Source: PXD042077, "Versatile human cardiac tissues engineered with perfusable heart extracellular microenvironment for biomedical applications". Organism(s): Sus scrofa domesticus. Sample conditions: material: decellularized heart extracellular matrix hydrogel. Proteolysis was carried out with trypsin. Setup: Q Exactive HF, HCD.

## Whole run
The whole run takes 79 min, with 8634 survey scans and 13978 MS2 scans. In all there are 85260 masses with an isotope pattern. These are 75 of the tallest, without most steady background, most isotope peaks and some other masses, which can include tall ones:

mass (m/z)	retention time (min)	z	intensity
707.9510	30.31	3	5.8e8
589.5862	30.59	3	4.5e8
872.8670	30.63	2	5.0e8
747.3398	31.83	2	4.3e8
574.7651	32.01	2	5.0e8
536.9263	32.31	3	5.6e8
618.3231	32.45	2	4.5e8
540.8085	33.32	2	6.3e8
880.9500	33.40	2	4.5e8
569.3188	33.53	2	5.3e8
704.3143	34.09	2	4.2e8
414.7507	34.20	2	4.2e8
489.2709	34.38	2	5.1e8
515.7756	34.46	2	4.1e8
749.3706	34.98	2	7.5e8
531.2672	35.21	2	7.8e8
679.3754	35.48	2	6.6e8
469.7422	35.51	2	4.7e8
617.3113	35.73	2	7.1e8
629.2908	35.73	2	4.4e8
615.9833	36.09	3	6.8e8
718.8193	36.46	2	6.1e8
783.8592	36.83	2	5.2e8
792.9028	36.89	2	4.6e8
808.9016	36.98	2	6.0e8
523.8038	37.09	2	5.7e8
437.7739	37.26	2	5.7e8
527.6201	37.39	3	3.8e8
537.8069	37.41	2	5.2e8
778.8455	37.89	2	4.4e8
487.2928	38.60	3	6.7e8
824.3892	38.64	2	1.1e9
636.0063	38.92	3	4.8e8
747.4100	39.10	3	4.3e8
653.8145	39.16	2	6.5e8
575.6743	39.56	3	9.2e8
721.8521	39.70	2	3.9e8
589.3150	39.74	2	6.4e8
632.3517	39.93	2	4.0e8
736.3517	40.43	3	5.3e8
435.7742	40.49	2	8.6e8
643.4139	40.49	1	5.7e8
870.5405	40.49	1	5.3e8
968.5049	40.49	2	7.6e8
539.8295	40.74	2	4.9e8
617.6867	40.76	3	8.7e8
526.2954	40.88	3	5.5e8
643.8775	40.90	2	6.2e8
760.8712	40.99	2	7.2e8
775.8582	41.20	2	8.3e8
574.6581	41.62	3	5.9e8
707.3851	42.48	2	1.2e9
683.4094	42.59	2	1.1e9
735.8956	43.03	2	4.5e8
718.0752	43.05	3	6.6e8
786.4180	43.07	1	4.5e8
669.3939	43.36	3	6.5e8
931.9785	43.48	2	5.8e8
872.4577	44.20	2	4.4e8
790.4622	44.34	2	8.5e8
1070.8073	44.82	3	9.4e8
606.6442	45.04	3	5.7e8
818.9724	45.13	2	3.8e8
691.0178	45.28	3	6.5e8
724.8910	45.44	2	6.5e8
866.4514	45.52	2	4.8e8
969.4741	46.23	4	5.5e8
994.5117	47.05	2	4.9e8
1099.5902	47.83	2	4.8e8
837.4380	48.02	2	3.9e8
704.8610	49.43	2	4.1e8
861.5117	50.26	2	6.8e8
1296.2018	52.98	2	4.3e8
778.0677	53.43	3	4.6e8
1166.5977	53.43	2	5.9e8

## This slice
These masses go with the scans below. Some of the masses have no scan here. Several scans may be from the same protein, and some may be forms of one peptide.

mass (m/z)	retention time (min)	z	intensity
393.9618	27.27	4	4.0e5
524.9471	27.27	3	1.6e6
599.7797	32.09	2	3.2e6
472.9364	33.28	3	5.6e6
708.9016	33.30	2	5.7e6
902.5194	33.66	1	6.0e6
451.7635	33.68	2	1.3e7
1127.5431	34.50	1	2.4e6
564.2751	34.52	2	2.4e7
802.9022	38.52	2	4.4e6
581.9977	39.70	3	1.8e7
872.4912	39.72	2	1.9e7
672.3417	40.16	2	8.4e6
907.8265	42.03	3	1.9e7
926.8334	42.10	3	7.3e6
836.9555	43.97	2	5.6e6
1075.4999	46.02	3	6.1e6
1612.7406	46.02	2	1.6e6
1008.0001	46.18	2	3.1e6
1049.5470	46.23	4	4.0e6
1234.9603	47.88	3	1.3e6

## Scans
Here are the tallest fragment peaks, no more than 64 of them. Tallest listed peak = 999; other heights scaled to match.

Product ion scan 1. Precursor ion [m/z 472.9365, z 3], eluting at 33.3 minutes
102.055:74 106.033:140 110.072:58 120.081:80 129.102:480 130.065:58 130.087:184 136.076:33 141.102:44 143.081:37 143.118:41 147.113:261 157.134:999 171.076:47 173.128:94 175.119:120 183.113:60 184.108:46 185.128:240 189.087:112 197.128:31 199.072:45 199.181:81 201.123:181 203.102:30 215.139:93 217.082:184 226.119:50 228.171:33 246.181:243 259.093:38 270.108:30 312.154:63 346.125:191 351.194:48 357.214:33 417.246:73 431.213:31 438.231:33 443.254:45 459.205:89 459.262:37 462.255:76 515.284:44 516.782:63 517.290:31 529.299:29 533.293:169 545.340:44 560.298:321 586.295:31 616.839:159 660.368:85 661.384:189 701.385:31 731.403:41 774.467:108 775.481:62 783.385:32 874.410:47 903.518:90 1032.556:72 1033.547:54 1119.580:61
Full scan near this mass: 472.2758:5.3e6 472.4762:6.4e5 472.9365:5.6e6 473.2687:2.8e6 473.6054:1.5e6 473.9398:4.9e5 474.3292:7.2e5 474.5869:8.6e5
Sequences that fit: {"ALISEEIKASEVK": "99%"}
Protein: Titin (A0A8D0P1X1)
What each peak is: [(147.113, "y1"), (246.181, "y2"), (462.255, "y4"), (533.293, "y5"), (661.384, "y6"), (774.467, "y7"), (903.518, "y8"), (1032.556, "y9"), (516.782, "y9^2+"), (1119.580, "y10"), (560.298, "y10^2+"), (616.839, "y11^2+"), (185.128, "b2"), (129.102, "y1-H2O"), (130.087, "y1-NH3"), (228.171, "y2-H2O"), (357.214, "y3-H2O"), (515.284, "y5-H2O"), (443.254, "y8-H2O^2+"), (157.134, "a2"), (173.128, "int. IS-CO"), (183.113, "int. IS-H2O"), (189.087, "int. SE-CO"), (199.072, "int. SE-H2O"), (201.123, "int. IS"), (217.082, "int. SE"), (259.093, "int. EE"), (346.125, "int. SEE"), (459.205, "int. ISEE"), (102.055, "immonium E")]

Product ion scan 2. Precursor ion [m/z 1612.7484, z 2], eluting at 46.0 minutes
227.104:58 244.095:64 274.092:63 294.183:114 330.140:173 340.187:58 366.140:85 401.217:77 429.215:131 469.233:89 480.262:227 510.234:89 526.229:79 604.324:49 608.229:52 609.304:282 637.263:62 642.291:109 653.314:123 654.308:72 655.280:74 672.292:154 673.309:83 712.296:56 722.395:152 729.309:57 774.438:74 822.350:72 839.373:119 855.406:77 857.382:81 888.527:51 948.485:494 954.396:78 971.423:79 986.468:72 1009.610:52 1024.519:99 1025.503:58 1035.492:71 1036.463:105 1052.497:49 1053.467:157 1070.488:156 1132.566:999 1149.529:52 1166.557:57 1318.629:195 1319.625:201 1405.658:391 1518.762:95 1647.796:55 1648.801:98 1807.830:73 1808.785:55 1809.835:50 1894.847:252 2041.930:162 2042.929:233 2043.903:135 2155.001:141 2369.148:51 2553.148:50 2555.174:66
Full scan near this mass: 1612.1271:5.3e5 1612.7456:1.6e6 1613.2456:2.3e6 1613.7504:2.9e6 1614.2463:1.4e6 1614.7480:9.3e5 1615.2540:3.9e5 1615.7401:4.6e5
Sequences that fit: {"SQNVNEGQNVLFSC[+57.0215]EISGEPSPEIEWFK": "99%"}
Protein: Titin (A0A8D0P1X1)
What each peak is: [(294.183, "y2"), (480.262, "y3"), (609.304, "y4"), (722.395, "y5"), (948.485, "y7"), (1132.566, "y9"), (1318.629, "y11"), (1405.658, "y12"), (1518.762, "y13"), (1647.796, "y14"), (1807.830, "y15"), (1894.847, "y16"), (2041.930, "y17"), (2155.001, "y18"), (2553.148, "y22"), (330.140, "b3"), (429.215, "b4"), (672.292, "b6"), (729.309, "b7"), (857.382, "b8"), (971.423, "b9"), (1070.488, "b10"), (526.229, "b5-NH3"), (655.280, "b6-NH3"), (712.296, "b7-NH3"), (839.373, "b8-H2O"), (954.396, "b9-NH3"), (1053.467, "b10-NH3"), (1166.557, "b11-NH3"), (401.217, "a4"), (227.104, "int. EP"), (244.095, "int. NE"), (340.187, "int. PEI"), (469.233, "int. PEIE"), (653.314, "int. PSPEIE"), (1319.625, "y11 M+1"), (1648.801, "y14 M+1"), (2042.929, "y17 M+1")]

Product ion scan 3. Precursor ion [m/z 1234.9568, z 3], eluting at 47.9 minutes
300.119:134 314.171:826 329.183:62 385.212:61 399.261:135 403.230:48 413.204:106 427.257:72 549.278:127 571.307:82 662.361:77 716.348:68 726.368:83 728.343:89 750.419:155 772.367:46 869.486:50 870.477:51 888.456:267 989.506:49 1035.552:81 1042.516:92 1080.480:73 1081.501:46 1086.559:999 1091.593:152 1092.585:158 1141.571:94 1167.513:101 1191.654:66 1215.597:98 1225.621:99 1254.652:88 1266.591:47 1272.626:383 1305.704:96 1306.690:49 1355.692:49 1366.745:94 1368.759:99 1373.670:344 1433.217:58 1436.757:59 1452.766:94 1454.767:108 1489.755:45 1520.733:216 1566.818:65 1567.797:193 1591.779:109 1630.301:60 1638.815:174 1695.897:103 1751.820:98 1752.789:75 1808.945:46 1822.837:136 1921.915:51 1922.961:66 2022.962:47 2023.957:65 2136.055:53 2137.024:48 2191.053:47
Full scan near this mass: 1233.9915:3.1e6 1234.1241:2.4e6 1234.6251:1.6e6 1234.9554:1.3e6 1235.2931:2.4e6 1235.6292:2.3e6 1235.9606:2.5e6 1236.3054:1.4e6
Sequences that fit: {"IEALPSDISIDEGKVLTVAC[+57.0215]AFTGEPTPEITWSR": "99%"}
Protein: Titin (A0A8D0P1X1)
What each peak is: [(549.278, "y4"), (662.361, "y5"), (888.456, "y7"), (989.506, "y8"), (1086.559, "y9"), (1215.597, "y10"), (1272.626, "y11"), (1373.670, "y12"), (1520.733, "y13"), (1591.779, "y14"), (1751.820, "y15"), (1822.837, "y16"), (1921.915, "y17"), (2022.962, "y18"), (2136.055, "y19"), (1638.815, "y30^2+"), (314.171, "b3"), (427.257, "b4"), (726.368, "b7"), (1630.301, "y30-NH3^2+"), (399.261, "a4"), (300.119, "int. PSD"), (413.204, "int. LPSD"), (2023.957, "y18 M+1")]

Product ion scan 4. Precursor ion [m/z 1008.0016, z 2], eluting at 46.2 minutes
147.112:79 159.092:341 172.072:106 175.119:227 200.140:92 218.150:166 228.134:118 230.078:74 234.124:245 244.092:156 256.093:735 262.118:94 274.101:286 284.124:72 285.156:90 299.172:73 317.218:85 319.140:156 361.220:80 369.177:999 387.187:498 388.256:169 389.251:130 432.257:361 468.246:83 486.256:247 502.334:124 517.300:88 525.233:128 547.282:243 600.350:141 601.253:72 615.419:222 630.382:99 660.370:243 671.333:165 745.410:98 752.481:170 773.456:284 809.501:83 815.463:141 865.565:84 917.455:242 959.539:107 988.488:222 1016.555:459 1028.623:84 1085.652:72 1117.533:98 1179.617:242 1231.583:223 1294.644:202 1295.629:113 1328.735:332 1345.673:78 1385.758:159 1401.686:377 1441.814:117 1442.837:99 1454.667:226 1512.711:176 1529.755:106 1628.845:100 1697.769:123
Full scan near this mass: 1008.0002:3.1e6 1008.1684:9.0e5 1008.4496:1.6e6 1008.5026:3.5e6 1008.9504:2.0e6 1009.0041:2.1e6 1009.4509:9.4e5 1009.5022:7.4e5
Sequences that fit: {"[+57.0215]-DTLVQGLNEAGDDLEAVAK": "70%"}
Protein: eIF5-mimic protein 1 (BZW2, A0A8D0PSE5), if the peptide is right
What each peak is: [(147.112, "y1"), (218.150, "y2"), (317.218, "y3"), (388.256, "y4"), (517.300, "y5"), (630.382, "y6"), (745.410, "y7"), (917.455, "y9"), (988.488, "y10"), (1117.533, "y11"), (1231.583, "y12"), (1401.686, "y14"), (1529.755, "y15"), (274.101, "b2"), (387.187, "b3"), (486.256, "b4"), (671.333, "b6"), (200.140, "y2-H2O"), (1512.711, "y15-NH3"), (256.093, "b2-H2O"), (369.177, "b3-H2O"), (468.246, "b4-H2O"), (228.134, "int. VQ"), (244.092, "int. NE"), (285.156, "int. VQG"), (299.172, "int. QGL")]

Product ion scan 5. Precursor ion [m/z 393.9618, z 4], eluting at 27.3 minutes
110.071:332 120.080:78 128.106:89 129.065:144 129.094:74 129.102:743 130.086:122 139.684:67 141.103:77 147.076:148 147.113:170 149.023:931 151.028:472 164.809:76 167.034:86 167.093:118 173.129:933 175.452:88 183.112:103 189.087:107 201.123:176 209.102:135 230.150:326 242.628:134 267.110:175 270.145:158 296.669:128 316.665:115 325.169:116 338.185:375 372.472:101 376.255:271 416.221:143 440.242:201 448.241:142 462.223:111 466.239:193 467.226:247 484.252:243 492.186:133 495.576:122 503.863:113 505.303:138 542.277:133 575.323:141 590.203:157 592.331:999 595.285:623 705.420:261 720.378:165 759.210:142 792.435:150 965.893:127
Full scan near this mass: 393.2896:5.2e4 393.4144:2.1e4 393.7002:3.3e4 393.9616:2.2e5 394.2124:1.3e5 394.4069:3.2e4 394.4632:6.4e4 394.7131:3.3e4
Sequences that fit: {"SIHEQVSSISETKK": "99%"}
Protein: Titin (A0A8D0P1X1)
What each peak is: [(147.113, "y1"), (376.255, "y3"), (505.303, "y4"), (592.331, "y5"), (296.669, "y5^2+"), (705.420, "y6"), (792.435, "y7"), (440.242, "y8^2+"), (201.123, "b2"), (338.185, "b3"), (467.226, "b4"), (595.285, "b5"), (129.102, "y1-H2O"), (130.086, "y1-NH3"), (183.112, "b2-H2O"), (173.129, "a2"), (230.150, "int. TK"), (267.110, "int. HE"), (110.071, "immonium H")]

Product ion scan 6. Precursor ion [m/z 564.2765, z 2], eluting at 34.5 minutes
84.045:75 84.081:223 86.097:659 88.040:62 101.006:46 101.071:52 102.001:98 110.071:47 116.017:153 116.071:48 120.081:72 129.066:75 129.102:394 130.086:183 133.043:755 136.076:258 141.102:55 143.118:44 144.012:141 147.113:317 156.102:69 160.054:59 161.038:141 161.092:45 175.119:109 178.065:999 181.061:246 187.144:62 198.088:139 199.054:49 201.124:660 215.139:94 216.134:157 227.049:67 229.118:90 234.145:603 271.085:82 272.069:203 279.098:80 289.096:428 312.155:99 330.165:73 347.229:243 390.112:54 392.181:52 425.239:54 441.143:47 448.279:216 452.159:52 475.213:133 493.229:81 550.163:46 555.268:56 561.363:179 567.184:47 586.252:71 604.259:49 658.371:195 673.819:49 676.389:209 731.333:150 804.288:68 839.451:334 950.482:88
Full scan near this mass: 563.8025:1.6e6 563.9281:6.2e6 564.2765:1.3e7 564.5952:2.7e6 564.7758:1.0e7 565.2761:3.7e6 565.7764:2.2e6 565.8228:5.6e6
Sequences that fit: {"C[+57.0215]QYDLTLSK": "99%"}
Protein: Titin (A0A8D0P1X1)
What each peak is: [(147.113, "y1"), (234.145, "y2"), (347.229, "y3"), (448.279, "y4"), (561.363, "y5"), (676.389, "y6"), (839.451, "y7"), (289.096, "b2"), (452.159, "b3"), (567.184, "b4"), (129.102, "y1-H2O"), (130.086, "y1-NH3"), (216.134, "y2-H2O"), (658.371, "y6-H2O"), (950.482, "y8-NH3"), (271.085, "b2-H2O"), (272.069, "b2-NH3"), (550.163, "b4-NH3"), (133.043, "a1"), (555.268, "precursor-H2O^2+"), (187.144, "int. LT-CO"), (201.124, "int. LS"), (215.139, "int. LT"), (229.118, "int. DL"), (279.098, "int. YD"), (312.155, "int. DLT-H2O"), (330.165, "int. DLT"), (392.181, "int. YDL"), (493.229, "int. YDLT"), (84.045, "immonium Q-NH3"), (84.081, "immonium K-NH3"), (86.097, "immonium L/I"), (88.040, "immonium D"), (101.071, "immonium Q"), (136.076, "immonium Y")]

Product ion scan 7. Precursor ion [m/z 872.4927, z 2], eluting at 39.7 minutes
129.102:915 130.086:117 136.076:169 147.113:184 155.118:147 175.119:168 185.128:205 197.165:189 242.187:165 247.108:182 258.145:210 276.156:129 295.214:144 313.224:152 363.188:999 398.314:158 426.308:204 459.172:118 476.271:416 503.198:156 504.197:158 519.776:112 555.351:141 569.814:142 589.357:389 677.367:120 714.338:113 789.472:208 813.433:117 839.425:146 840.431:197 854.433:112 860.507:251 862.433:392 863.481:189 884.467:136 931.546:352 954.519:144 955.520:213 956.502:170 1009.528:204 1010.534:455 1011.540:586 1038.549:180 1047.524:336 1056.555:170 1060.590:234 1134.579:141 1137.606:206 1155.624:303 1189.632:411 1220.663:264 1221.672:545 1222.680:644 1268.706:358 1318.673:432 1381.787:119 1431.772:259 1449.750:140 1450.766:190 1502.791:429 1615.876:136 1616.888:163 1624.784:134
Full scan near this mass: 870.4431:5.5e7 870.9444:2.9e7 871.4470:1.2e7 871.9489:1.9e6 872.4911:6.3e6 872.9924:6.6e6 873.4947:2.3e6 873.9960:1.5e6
Sequences that fit: {"KLALEEEAATVLISEK": "99%"}
Protein: Titin (A0A8D0P1X1)
What each peak is: [(147.113, "y1"), (276.156, "y2"), (363.188, "y3"), (476.271, "y4"), (589.357, "y5"), (789.472, "y7"), (860.507, "y8"), (931.546, "y9"), (1060.590, "y10"), (1189.632, "y11"), (1318.673, "y12"), (1431.772, "y13"), (1502.791, "y14"), (1615.876, "y15"), (242.187, "b2"), (313.224, "b3"), (426.308, "b4"), (555.351, "b5"), (813.433, "b7"), (884.467, "b8"), (1056.555, "b10"), (1155.624, "b11"), (1268.706, "b12"), (1381.787, "b13"), (129.102, "y1-H2O"), (130.086, "y1-NH3"), (258.145, "y2-H2O"), (295.214, "b3-H2O"), (1038.549, "b10-H2O"), (519.776, "b10-H2O^2+"), (1137.606, "b11-H2O"), (398.314, "a4"), (863.481, "precursor-H2O^2+"), (185.128, "int. LA"), (459.172, "int. EEEA"), (1616.888, "y15 M+1")]

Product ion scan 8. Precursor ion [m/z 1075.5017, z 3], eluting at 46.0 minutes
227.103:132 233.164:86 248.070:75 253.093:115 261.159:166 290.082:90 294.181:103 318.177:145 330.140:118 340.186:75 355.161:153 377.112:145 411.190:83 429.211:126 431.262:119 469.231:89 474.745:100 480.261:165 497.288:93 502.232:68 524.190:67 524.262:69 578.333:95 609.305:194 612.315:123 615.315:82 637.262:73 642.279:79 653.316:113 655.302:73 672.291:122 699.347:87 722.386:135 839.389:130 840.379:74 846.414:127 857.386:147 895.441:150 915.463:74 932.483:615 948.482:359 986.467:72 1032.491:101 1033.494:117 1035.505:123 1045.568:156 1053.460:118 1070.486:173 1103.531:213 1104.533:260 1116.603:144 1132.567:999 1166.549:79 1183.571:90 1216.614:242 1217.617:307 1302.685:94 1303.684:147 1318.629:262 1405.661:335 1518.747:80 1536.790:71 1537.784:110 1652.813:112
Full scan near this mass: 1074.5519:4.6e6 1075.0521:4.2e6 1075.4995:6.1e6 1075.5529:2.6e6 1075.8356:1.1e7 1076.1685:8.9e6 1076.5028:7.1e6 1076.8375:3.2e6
Same neutral mass as scan 2, in a different charge state and at about the same time. The peaks in common include scan 2's y3, y4, y5, y7, y9, y11, y12 and y13.
Sequences that fit: {"SQNVNEGQNVLFSC[+57.0215]EISGEPSPEIEWFK": "99%"}
Protein: Titin (A0A8D0P1X1)
What each peak is: [(294.181, "y2"), (480.261, "y3"), (609.305, "y4"), (722.386, "y5"), (948.482, "y7"), (474.745, "y7^2+"), (1035.505, "y8"), (1132.567, "y9"), (1318.629, "y11"), (1405.661, "y12"), (1518.747, "y13"), (330.140, "b3"), (429.211, "b4"), (672.291, "b6"), (1070.486, "b10"), (1183.571, "b11"), (1053.460, "b10-NH3"), (1166.549, "b11-NH3"), (340.186, "int. PEI"), (377.112, "int. SC[+57.0215]E"), (411.190, "int. EPSP"), (469.231, "int. PEIE"), (653.316, "int. PSPEIE")]
Probable second peptide in the scan: FLVHDSFWALPEQFLGNK (2+, m/z 1074.55): b2 261.159, y3 318.177, y4 431.262, b4 497.288, y5 578.333, b5 612.315, b6 699.347, b7 846.414, y8 932.483, b8 1032.491, y9 1045.568, b9 1103.531, y10 1116.603, b10 1216.614, y11 1302.685, y13 1536.790

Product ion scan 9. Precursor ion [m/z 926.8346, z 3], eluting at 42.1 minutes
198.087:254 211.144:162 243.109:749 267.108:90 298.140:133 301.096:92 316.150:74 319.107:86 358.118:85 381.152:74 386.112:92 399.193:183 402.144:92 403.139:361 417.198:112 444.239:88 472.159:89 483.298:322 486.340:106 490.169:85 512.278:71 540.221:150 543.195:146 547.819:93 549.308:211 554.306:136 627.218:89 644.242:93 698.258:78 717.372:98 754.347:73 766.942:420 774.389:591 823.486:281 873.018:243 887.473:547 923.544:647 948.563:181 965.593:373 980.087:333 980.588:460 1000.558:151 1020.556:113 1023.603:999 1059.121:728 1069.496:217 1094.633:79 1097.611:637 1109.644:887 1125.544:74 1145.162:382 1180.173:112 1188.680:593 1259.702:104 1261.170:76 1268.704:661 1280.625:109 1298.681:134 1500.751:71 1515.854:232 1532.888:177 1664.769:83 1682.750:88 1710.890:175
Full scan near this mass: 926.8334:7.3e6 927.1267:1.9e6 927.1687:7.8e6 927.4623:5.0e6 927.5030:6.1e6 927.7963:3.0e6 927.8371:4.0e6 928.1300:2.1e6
Sequences that fit: {"[+57.0215]-GQC[+57.0215]SATASLTVLPLVEEPPREVVLR": "65%"}
Protein: Titin (A0A8D0P1X1), if the peptide is right
What each peak is: [(486.340, "y4"), (965.593, "y8"), (483.298, "y8^2+"), (1094.633, "y9"), (547.819, "y9^2+"), (1532.888, "y13"), (766.942, "y13^2+"), (823.486, "y14^2+"), (873.018, "y15^2+"), (923.544, "y16^2+"), (980.087, "y17^2+"), (1023.603, "y18^2+"), (1059.121, "y19^2+"), (1109.644, "y20^2+"), (1145.162, "y21^2+"), (1188.680, "y22^2+"), (1268.704, "y23^2+"), (243.109, "b2"), (403.139, "b3"), (490.169, "b4"), (948.563, "y8-NH3"), (1515.854, "y13-NH3"), (1180.173, "y22-NH3^2+"), (386.112, "b3-NH3"), (472.159, "b4-H2O"), (543.195, "b5-H2O"), (644.242, "b6-H2O"), (211.144, "int. LP"), (301.096, "int. C[+57.0215]SA-H2O"), (319.107, "int. C[+57.0215]SA"), (980.588, "y17^2+ M+1")]

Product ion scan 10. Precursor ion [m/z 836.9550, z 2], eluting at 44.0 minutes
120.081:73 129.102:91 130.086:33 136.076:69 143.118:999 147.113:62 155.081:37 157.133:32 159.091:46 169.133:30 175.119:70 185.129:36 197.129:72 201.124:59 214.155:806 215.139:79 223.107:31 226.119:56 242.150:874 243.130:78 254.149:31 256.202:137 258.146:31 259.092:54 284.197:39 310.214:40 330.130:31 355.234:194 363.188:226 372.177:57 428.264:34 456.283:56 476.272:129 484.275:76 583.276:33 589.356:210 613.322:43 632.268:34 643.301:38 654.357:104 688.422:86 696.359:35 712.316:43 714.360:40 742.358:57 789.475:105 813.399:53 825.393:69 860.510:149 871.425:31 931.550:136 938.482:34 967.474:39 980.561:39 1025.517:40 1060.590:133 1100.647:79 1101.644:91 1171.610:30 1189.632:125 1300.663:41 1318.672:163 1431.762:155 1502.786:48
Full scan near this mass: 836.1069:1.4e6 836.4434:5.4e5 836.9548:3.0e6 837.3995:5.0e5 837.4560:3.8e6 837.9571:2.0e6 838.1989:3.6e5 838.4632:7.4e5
Against scan 7, this peptide measures about 71.08 Da lighter. The peaks in common include that scan's y7, y8, y9, y10, y11, y12, y13 and y14. Shifted by that mass: scan 7's b3 to 242.150 (b2 here), b4 to 355.234 (b3 here), b5 to 484.275 (b4 here), b7 to 742.358 (b6 here), b8 to 813.399 (b7 here).
Sequences that fit: {"[+57.0215]-LALEEEAATVLISEK": "85%"}
Protein: Titin (A0A8D0P1X1)
What each peak is: [(147.113, "y1"), (363.188, "y3"), (476.272, "y4"), (589.356, "y5"), (688.422, "y6"), (789.475, "y7"), (860.510, "y8"), (931.550, "y9"), (1060.590, "y10"), (1189.632, "y11"), (1318.672, "y12"), (1431.762, "y13"), (1502.786, "y14"), (242.150, "b2"), (355.234, "b3"), (484.275, "b4"), (613.322, "b5"), (742.358, "b6"), (813.399, "b7"), (129.102, "y1-H2O"), (130.086, "y1-NH3"), (258.146, "y2-H2O"), (1300.663, "y12-H2O"), (967.474, "b9-H2O"), (143.118, "a1"), (214.155, "a2"), (456.283, "a4"), (157.133, "int. AL-CO"), (185.129, "int. AL"), (201.124, "int. TV"), (259.092, "int. EE"), (330.130, "int. EEA"), (372.177, "int. LEE")]

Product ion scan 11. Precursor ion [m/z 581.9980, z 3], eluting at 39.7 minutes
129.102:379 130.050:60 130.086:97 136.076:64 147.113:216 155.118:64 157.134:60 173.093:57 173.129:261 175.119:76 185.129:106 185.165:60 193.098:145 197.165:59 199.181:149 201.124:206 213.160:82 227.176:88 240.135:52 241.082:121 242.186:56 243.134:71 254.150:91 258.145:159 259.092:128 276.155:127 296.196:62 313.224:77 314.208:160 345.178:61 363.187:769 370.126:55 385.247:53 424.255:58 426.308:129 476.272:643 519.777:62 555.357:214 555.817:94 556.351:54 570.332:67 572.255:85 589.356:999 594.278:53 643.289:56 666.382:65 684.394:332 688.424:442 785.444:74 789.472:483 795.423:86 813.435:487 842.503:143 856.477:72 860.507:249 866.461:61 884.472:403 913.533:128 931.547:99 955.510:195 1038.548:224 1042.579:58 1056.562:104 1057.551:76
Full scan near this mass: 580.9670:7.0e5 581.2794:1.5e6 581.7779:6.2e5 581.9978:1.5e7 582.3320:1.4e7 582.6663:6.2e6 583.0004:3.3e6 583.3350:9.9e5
The same neutral mass as scan 7, in a different charge state and at about the same time. Recurring here: that scan's y1, y2, y3, y4, y5, y7, y8 and y9.
Sequences that fit: {"KLALEEEAATVLISEK": "99%"}
Protein: Titin (A0A8D0P1X1)
What each peak is: [(147.113, "y1"), (276.155, "y2"), (363.187, "y3"), (476.272, "y4"), (589.356, "y5"), (688.424, "y6"), (789.472, "y7"), (860.507, "y8"), (931.547, "y9"), (242.186, "b2"), (313.224, "b3"), (426.308, "b4"), (684.394, "b6"), (813.435, "b7"), (884.472, "b8"), (955.510, "b9"), (1056.562, "b10"), (129.102, "y1-H2O"), (130.086, "y1-NH3"), (258.145, "y2-H2O"), (345.178, "y3-H2O"), (173.093, "y3-H2O^2+"), (842.503, "y8-H2O"), (913.533, "y9-H2O"), (1042.579, "y10-H2O"), (296.196, "b3-NH3"), (666.382, "b6-H2O"), (795.423, "b7-H2O"), (866.461, "b8-H2O"), (1038.548, "b10-H2O"), (519.777, "b10-H2O^2+"), (785.444, "a7"), (856.477, "a8"), (157.134, "int. LA-CO"), (173.129, "int. TV-CO"), (185.129, "int. LA"), (185.165, "int. VL-CO"), (199.181, "int. LI-CO"), (201.124, "int. TV"), (213.160, "int. VL"), (227.176, "int. LI"), (241.082, "int. EE-H2O"), (243.134, "int. LE"), (259.092, "int. EE"), (314.208, "int. TVL"), (385.247, "int. ATVL")]

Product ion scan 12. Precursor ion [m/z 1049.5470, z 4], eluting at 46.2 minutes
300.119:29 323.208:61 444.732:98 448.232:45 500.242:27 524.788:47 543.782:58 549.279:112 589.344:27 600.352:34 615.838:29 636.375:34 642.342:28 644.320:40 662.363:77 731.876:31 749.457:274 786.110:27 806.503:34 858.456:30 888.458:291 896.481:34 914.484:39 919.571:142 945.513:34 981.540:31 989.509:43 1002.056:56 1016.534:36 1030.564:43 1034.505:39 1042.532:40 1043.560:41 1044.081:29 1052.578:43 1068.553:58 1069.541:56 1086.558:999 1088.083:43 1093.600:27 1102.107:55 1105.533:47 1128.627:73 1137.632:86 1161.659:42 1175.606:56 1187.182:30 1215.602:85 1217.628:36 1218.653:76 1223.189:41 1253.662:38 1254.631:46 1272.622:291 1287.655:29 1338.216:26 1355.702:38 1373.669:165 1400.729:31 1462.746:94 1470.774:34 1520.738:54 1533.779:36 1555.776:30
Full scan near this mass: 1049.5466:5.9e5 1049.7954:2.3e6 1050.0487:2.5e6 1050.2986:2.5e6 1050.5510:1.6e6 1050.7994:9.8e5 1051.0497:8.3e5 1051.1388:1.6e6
Relative to scan 3, the neutral mass is about 492.31 Da heavier. Recurring here: that scan's y5, y7, y8, y9, y10, y11, y12 and y13.
Sequences that fit: {"GIPPKIEALPSDISIDEGKVLTVAC[+57.0215]AFTGEPTPEITWSR": "90%"}
Protein: Titin (A0A8D0P1X1)
What each peak is: [(448.232, "y3"), (549.279, "y4"), (662.363, "y5"), (888.458, "y7"), (444.732, "y7^2+"), (989.509, "y8"), (1086.558, "y9"), (543.782, "y9^2+"), (1215.602, "y10"), (1272.622, "y11"), (1373.669, "y12"), (1520.738, "y13"), (1030.564, "b20^2+"), (1137.632, "b22^2+"), (1338.216, "b26^2+"), (1068.553, "y9-H2O"), (1128.627, "b22-H2O^2+"), (300.119, "int. PSD"), (323.208, "int. PPK"), (636.375, "int. PPKIEA")]

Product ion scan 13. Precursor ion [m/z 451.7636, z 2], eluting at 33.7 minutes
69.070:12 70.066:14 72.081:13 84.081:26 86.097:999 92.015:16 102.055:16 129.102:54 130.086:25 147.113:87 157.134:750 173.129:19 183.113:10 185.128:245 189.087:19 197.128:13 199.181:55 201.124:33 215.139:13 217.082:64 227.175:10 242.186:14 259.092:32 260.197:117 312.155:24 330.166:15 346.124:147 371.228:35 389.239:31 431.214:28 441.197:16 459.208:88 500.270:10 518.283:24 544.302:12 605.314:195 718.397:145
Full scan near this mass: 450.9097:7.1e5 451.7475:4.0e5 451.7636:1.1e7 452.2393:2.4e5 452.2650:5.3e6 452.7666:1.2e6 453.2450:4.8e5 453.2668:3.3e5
Relative to scan 1, the neutral mass is about 514.28 Da lighter. Recurring here: scan 1's b2 and y1. Shifted by that mass: that scan's y7 to 260.197 (y2 here), y8 to 389.239 (y3 here), y9 to 518.283 (y4 here), y10 to 605.314 (y5 here).
Sequences that fit: {"ALISEEIK": "99%"}
Protein: Titin (A0A8D0P1X1)
What each peak is: [(147.113, "y1"), (260.197, "y2"), (389.239, "y3"), (518.283, "y4"), (605.314, "y5"), (718.397, "y6"), (185.128, "b2"), (129.102, "y1-H2O"), (130.086, "y1-NH3"), (242.186, "y2-H2O"), (371.228, "y3-H2O"), (500.270, "y4-H2O"), (157.134, "a2"), (173.129, "int. IS-CO"), (183.113, "int. IS-H2O"), (189.087, "int. SE-CO"), (199.181, "int. LI-CO"), (201.124, "int. IS"), (217.082, "int. SE"), (227.175, "int. LI"), (259.092, "int. EE"), (312.155, "int. ISE-H2O"), (330.166, "int. ISE"), (346.124, "int. SEE"), (459.208, "int. ISEE"), (84.081, "immonium K-NH3"), (86.097, "immonium L/I"), (102.055, "immonium E")]

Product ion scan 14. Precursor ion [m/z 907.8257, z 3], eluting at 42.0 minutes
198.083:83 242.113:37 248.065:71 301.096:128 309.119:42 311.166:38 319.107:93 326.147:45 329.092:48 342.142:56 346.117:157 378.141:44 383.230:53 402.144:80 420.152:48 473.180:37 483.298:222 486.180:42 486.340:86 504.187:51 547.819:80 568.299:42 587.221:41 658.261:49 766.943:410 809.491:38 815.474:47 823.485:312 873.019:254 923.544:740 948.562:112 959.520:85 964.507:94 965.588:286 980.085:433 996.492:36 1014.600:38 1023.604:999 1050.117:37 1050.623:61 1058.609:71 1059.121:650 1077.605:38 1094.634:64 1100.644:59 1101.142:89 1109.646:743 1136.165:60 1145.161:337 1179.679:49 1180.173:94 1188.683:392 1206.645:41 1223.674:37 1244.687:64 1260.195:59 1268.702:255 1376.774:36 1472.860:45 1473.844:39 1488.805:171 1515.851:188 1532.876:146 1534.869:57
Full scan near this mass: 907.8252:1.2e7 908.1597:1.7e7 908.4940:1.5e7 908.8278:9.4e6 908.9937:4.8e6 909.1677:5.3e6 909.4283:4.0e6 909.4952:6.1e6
Sequences that fit: {"GQC[+57.0215]SATASLTVLPLVEEPPREVVLR": "99%"}
Protein: Titin (A0A8D0P1X1)
What each peak is: [(486.340, "y4"), (965.588, "y8"), (483.298, "y8^2+"), (1094.634, "y9"), (547.819, "y9^2+"), (1223.674, "y10"), (1532.876, "y13"), (766.943, "y13^2+"), (823.485, "y14^2+"), (873.019, "y15^2+"), (923.544, "y16^2+"), (980.085, "y17^2+"), (1023.604, "y18^2+"), (1059.121, "y19^2+"), (1109.646, "y20^2+"), (1145.161, "y21^2+"), (1188.683, "y22^2+"), (1268.702, "y23^2+"), (346.117, "b3"), (504.187, "b5"), (948.562, "y8-NH3"), (1077.605, "y9-NH3"), (1206.645, "y10-NH3"), (1515.851, "y13-NH3"), (1014.600, "y18-H2O^2+"), (1050.117, "y19-H2O^2+"), (1100.644, "y20-H2O^2+"), (1136.165, "y21-H2O^2+"), (1179.679, "y22-H2O^2+"), (1180.173, "y22-NH3^2+"), (329.092, "b3-NH3"), (486.180, "b5-H2O"), (587.221, "b6-H2O"), (658.261, "b7-H2O"), (301.096, "int. C[+57.0215]SA-H2O"), (319.107, "int. C[+57.0215]SA"), (420.152, "int. C[+57.0215]SAT"), (568.299, "int. PLVEE"), (1050.623, "y19-H2O^2+ M+1"), (1101.142, "y20-H2O^2+ M+1")]

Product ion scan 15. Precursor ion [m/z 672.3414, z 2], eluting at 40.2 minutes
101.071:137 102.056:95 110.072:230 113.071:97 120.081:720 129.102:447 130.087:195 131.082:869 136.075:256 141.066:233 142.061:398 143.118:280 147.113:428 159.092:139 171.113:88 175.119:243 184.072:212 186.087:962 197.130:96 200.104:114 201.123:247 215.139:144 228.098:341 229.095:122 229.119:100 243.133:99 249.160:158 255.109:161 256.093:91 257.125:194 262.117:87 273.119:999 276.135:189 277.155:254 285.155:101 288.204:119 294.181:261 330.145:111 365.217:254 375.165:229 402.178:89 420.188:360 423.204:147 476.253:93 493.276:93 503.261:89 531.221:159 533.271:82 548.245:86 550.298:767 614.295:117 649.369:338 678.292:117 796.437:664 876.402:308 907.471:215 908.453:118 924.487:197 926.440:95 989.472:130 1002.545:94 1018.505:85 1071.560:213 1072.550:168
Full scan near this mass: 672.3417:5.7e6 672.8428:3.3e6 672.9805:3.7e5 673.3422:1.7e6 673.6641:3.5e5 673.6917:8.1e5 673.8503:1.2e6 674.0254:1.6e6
Sequences that fit: {"[+57.0215]-TNFQFVGQAFK": "70%"}
Protein: Titin (A0A8D0P1X1), if the peptide is right
What each peak is: [(147.113, "y1"), (294.181, "y2"), (365.217, "y3"), (493.276, "y4"), (550.298, "y5"), (649.369, "y6"), (796.437, "y7"), (924.487, "y8"), (1071.560, "y9"), (273.119, "b2"), (420.188, "b3"), (548.245, "b4"), (129.102, "y1-H2O"), (130.087, "y1-NH3"), (277.155, "y2-NH3"), (476.253, "y4-NH3"), (533.271, "y5-NH3"), (907.471, "y8-NH3"), (255.109, "b2-H2O"), (256.093, "b2-NH3"), (402.178, "b3-H2O"), (531.221, "b4-NH3"), (678.292, "b5-NH3"), (131.082, "a1"), (186.087, "int. GQ"), (200.104, "int. QA"), (257.125, "int. GQA"), (262.117, "int. NF"), (276.135, "int. FQ"), (285.155, "int. VGQ"), (423.204, "int. FQF"), (101.071, "immonium Q"), (120.081, "immonium F")]

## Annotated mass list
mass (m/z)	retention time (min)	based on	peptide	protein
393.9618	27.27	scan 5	SIHEQVSSISETKK	Titin (A0A8D0P1X1)
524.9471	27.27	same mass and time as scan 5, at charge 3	SIHEQVSSISETKK	Titin (A0A8D0P1X1)
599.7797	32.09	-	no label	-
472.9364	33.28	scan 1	ALISEEIKASEVK	Titin (A0A8D0P1X1)
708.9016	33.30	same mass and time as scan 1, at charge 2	ALISEEIKASEVK	Titin (A0A8D0P1X1)
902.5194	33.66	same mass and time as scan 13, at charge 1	ALISEEIK	Titin (A0A8D0P1X1)
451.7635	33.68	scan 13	ALISEEIK	Titin (A0A8D0P1X1)
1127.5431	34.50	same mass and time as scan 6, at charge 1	C[+57.0215]QYDLTLSK	Titin (A0A8D0P1X1)
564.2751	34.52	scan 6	C[+57.0215]QYDLTLSK	Titin (A0A8D0P1X1)
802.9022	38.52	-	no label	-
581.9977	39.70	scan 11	KLALEEEAATVLISEK	Titin (A0A8D0P1X1)
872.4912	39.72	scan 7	KLALEEEAATVLISEK	Titin (A0A8D0P1X1)
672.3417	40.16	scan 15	[+57.0215]-TNFQFVGQAFK (uncertain)	Titin (A0A8D0P1X1), if the peptide is right
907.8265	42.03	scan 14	GQC[+57.0215]SATASLTVLPLVEEPPREVVLR	Titin (A0A8D0P1X1)
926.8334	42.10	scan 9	[+57.0215]-GQC[+57.0215]SATASLTVLPLVEEPPREVVLR (uncertain)	Titin (A0A8D0P1X1), if the peptide is right
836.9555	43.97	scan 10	[+57.0215]-LALEEEAATVLISEK	Titin (A0A8D0P1X1)
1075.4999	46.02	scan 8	SQNVNEGQNVLFSC[+57.0215]EISGEPSPEIEWFK	Titin (A0A8D0P1X1)
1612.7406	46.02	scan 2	SQNVNEGQNVLFSC[+57.0215]EISGEPSPEIEWFK	Titin (A0A8D0P1X1)
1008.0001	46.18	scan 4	[+57.0215]-DTLVQGLNEAGDDLEAVAK (uncertain)	BZW2, if the peptide is right
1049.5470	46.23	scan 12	GIPPKIEALPSDISIDEGKVLTVAC[+57.0215]AFTGEPTPEITWSR	Titin (A0A8D0P1X1)
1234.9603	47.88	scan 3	IEALPSDISIDEGKVLTVAC[+57.0215]AFTGEPTPEITWSR	Titin (A0A8D0P1X1)

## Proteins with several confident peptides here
- Scans 1, 2, 3, 5, 6, 7, 8, 10, 11, 12, 13 and 14: 10 peptides of Titin (A0A8D0P1X1). These scans cover residues 26423-26436, 26586-26598, 26602-26617, 26730-26738, 26752-26779, 26823-26847 and 26936-26974 of its 27034 residues. Scans 9 and 15 may belong here too.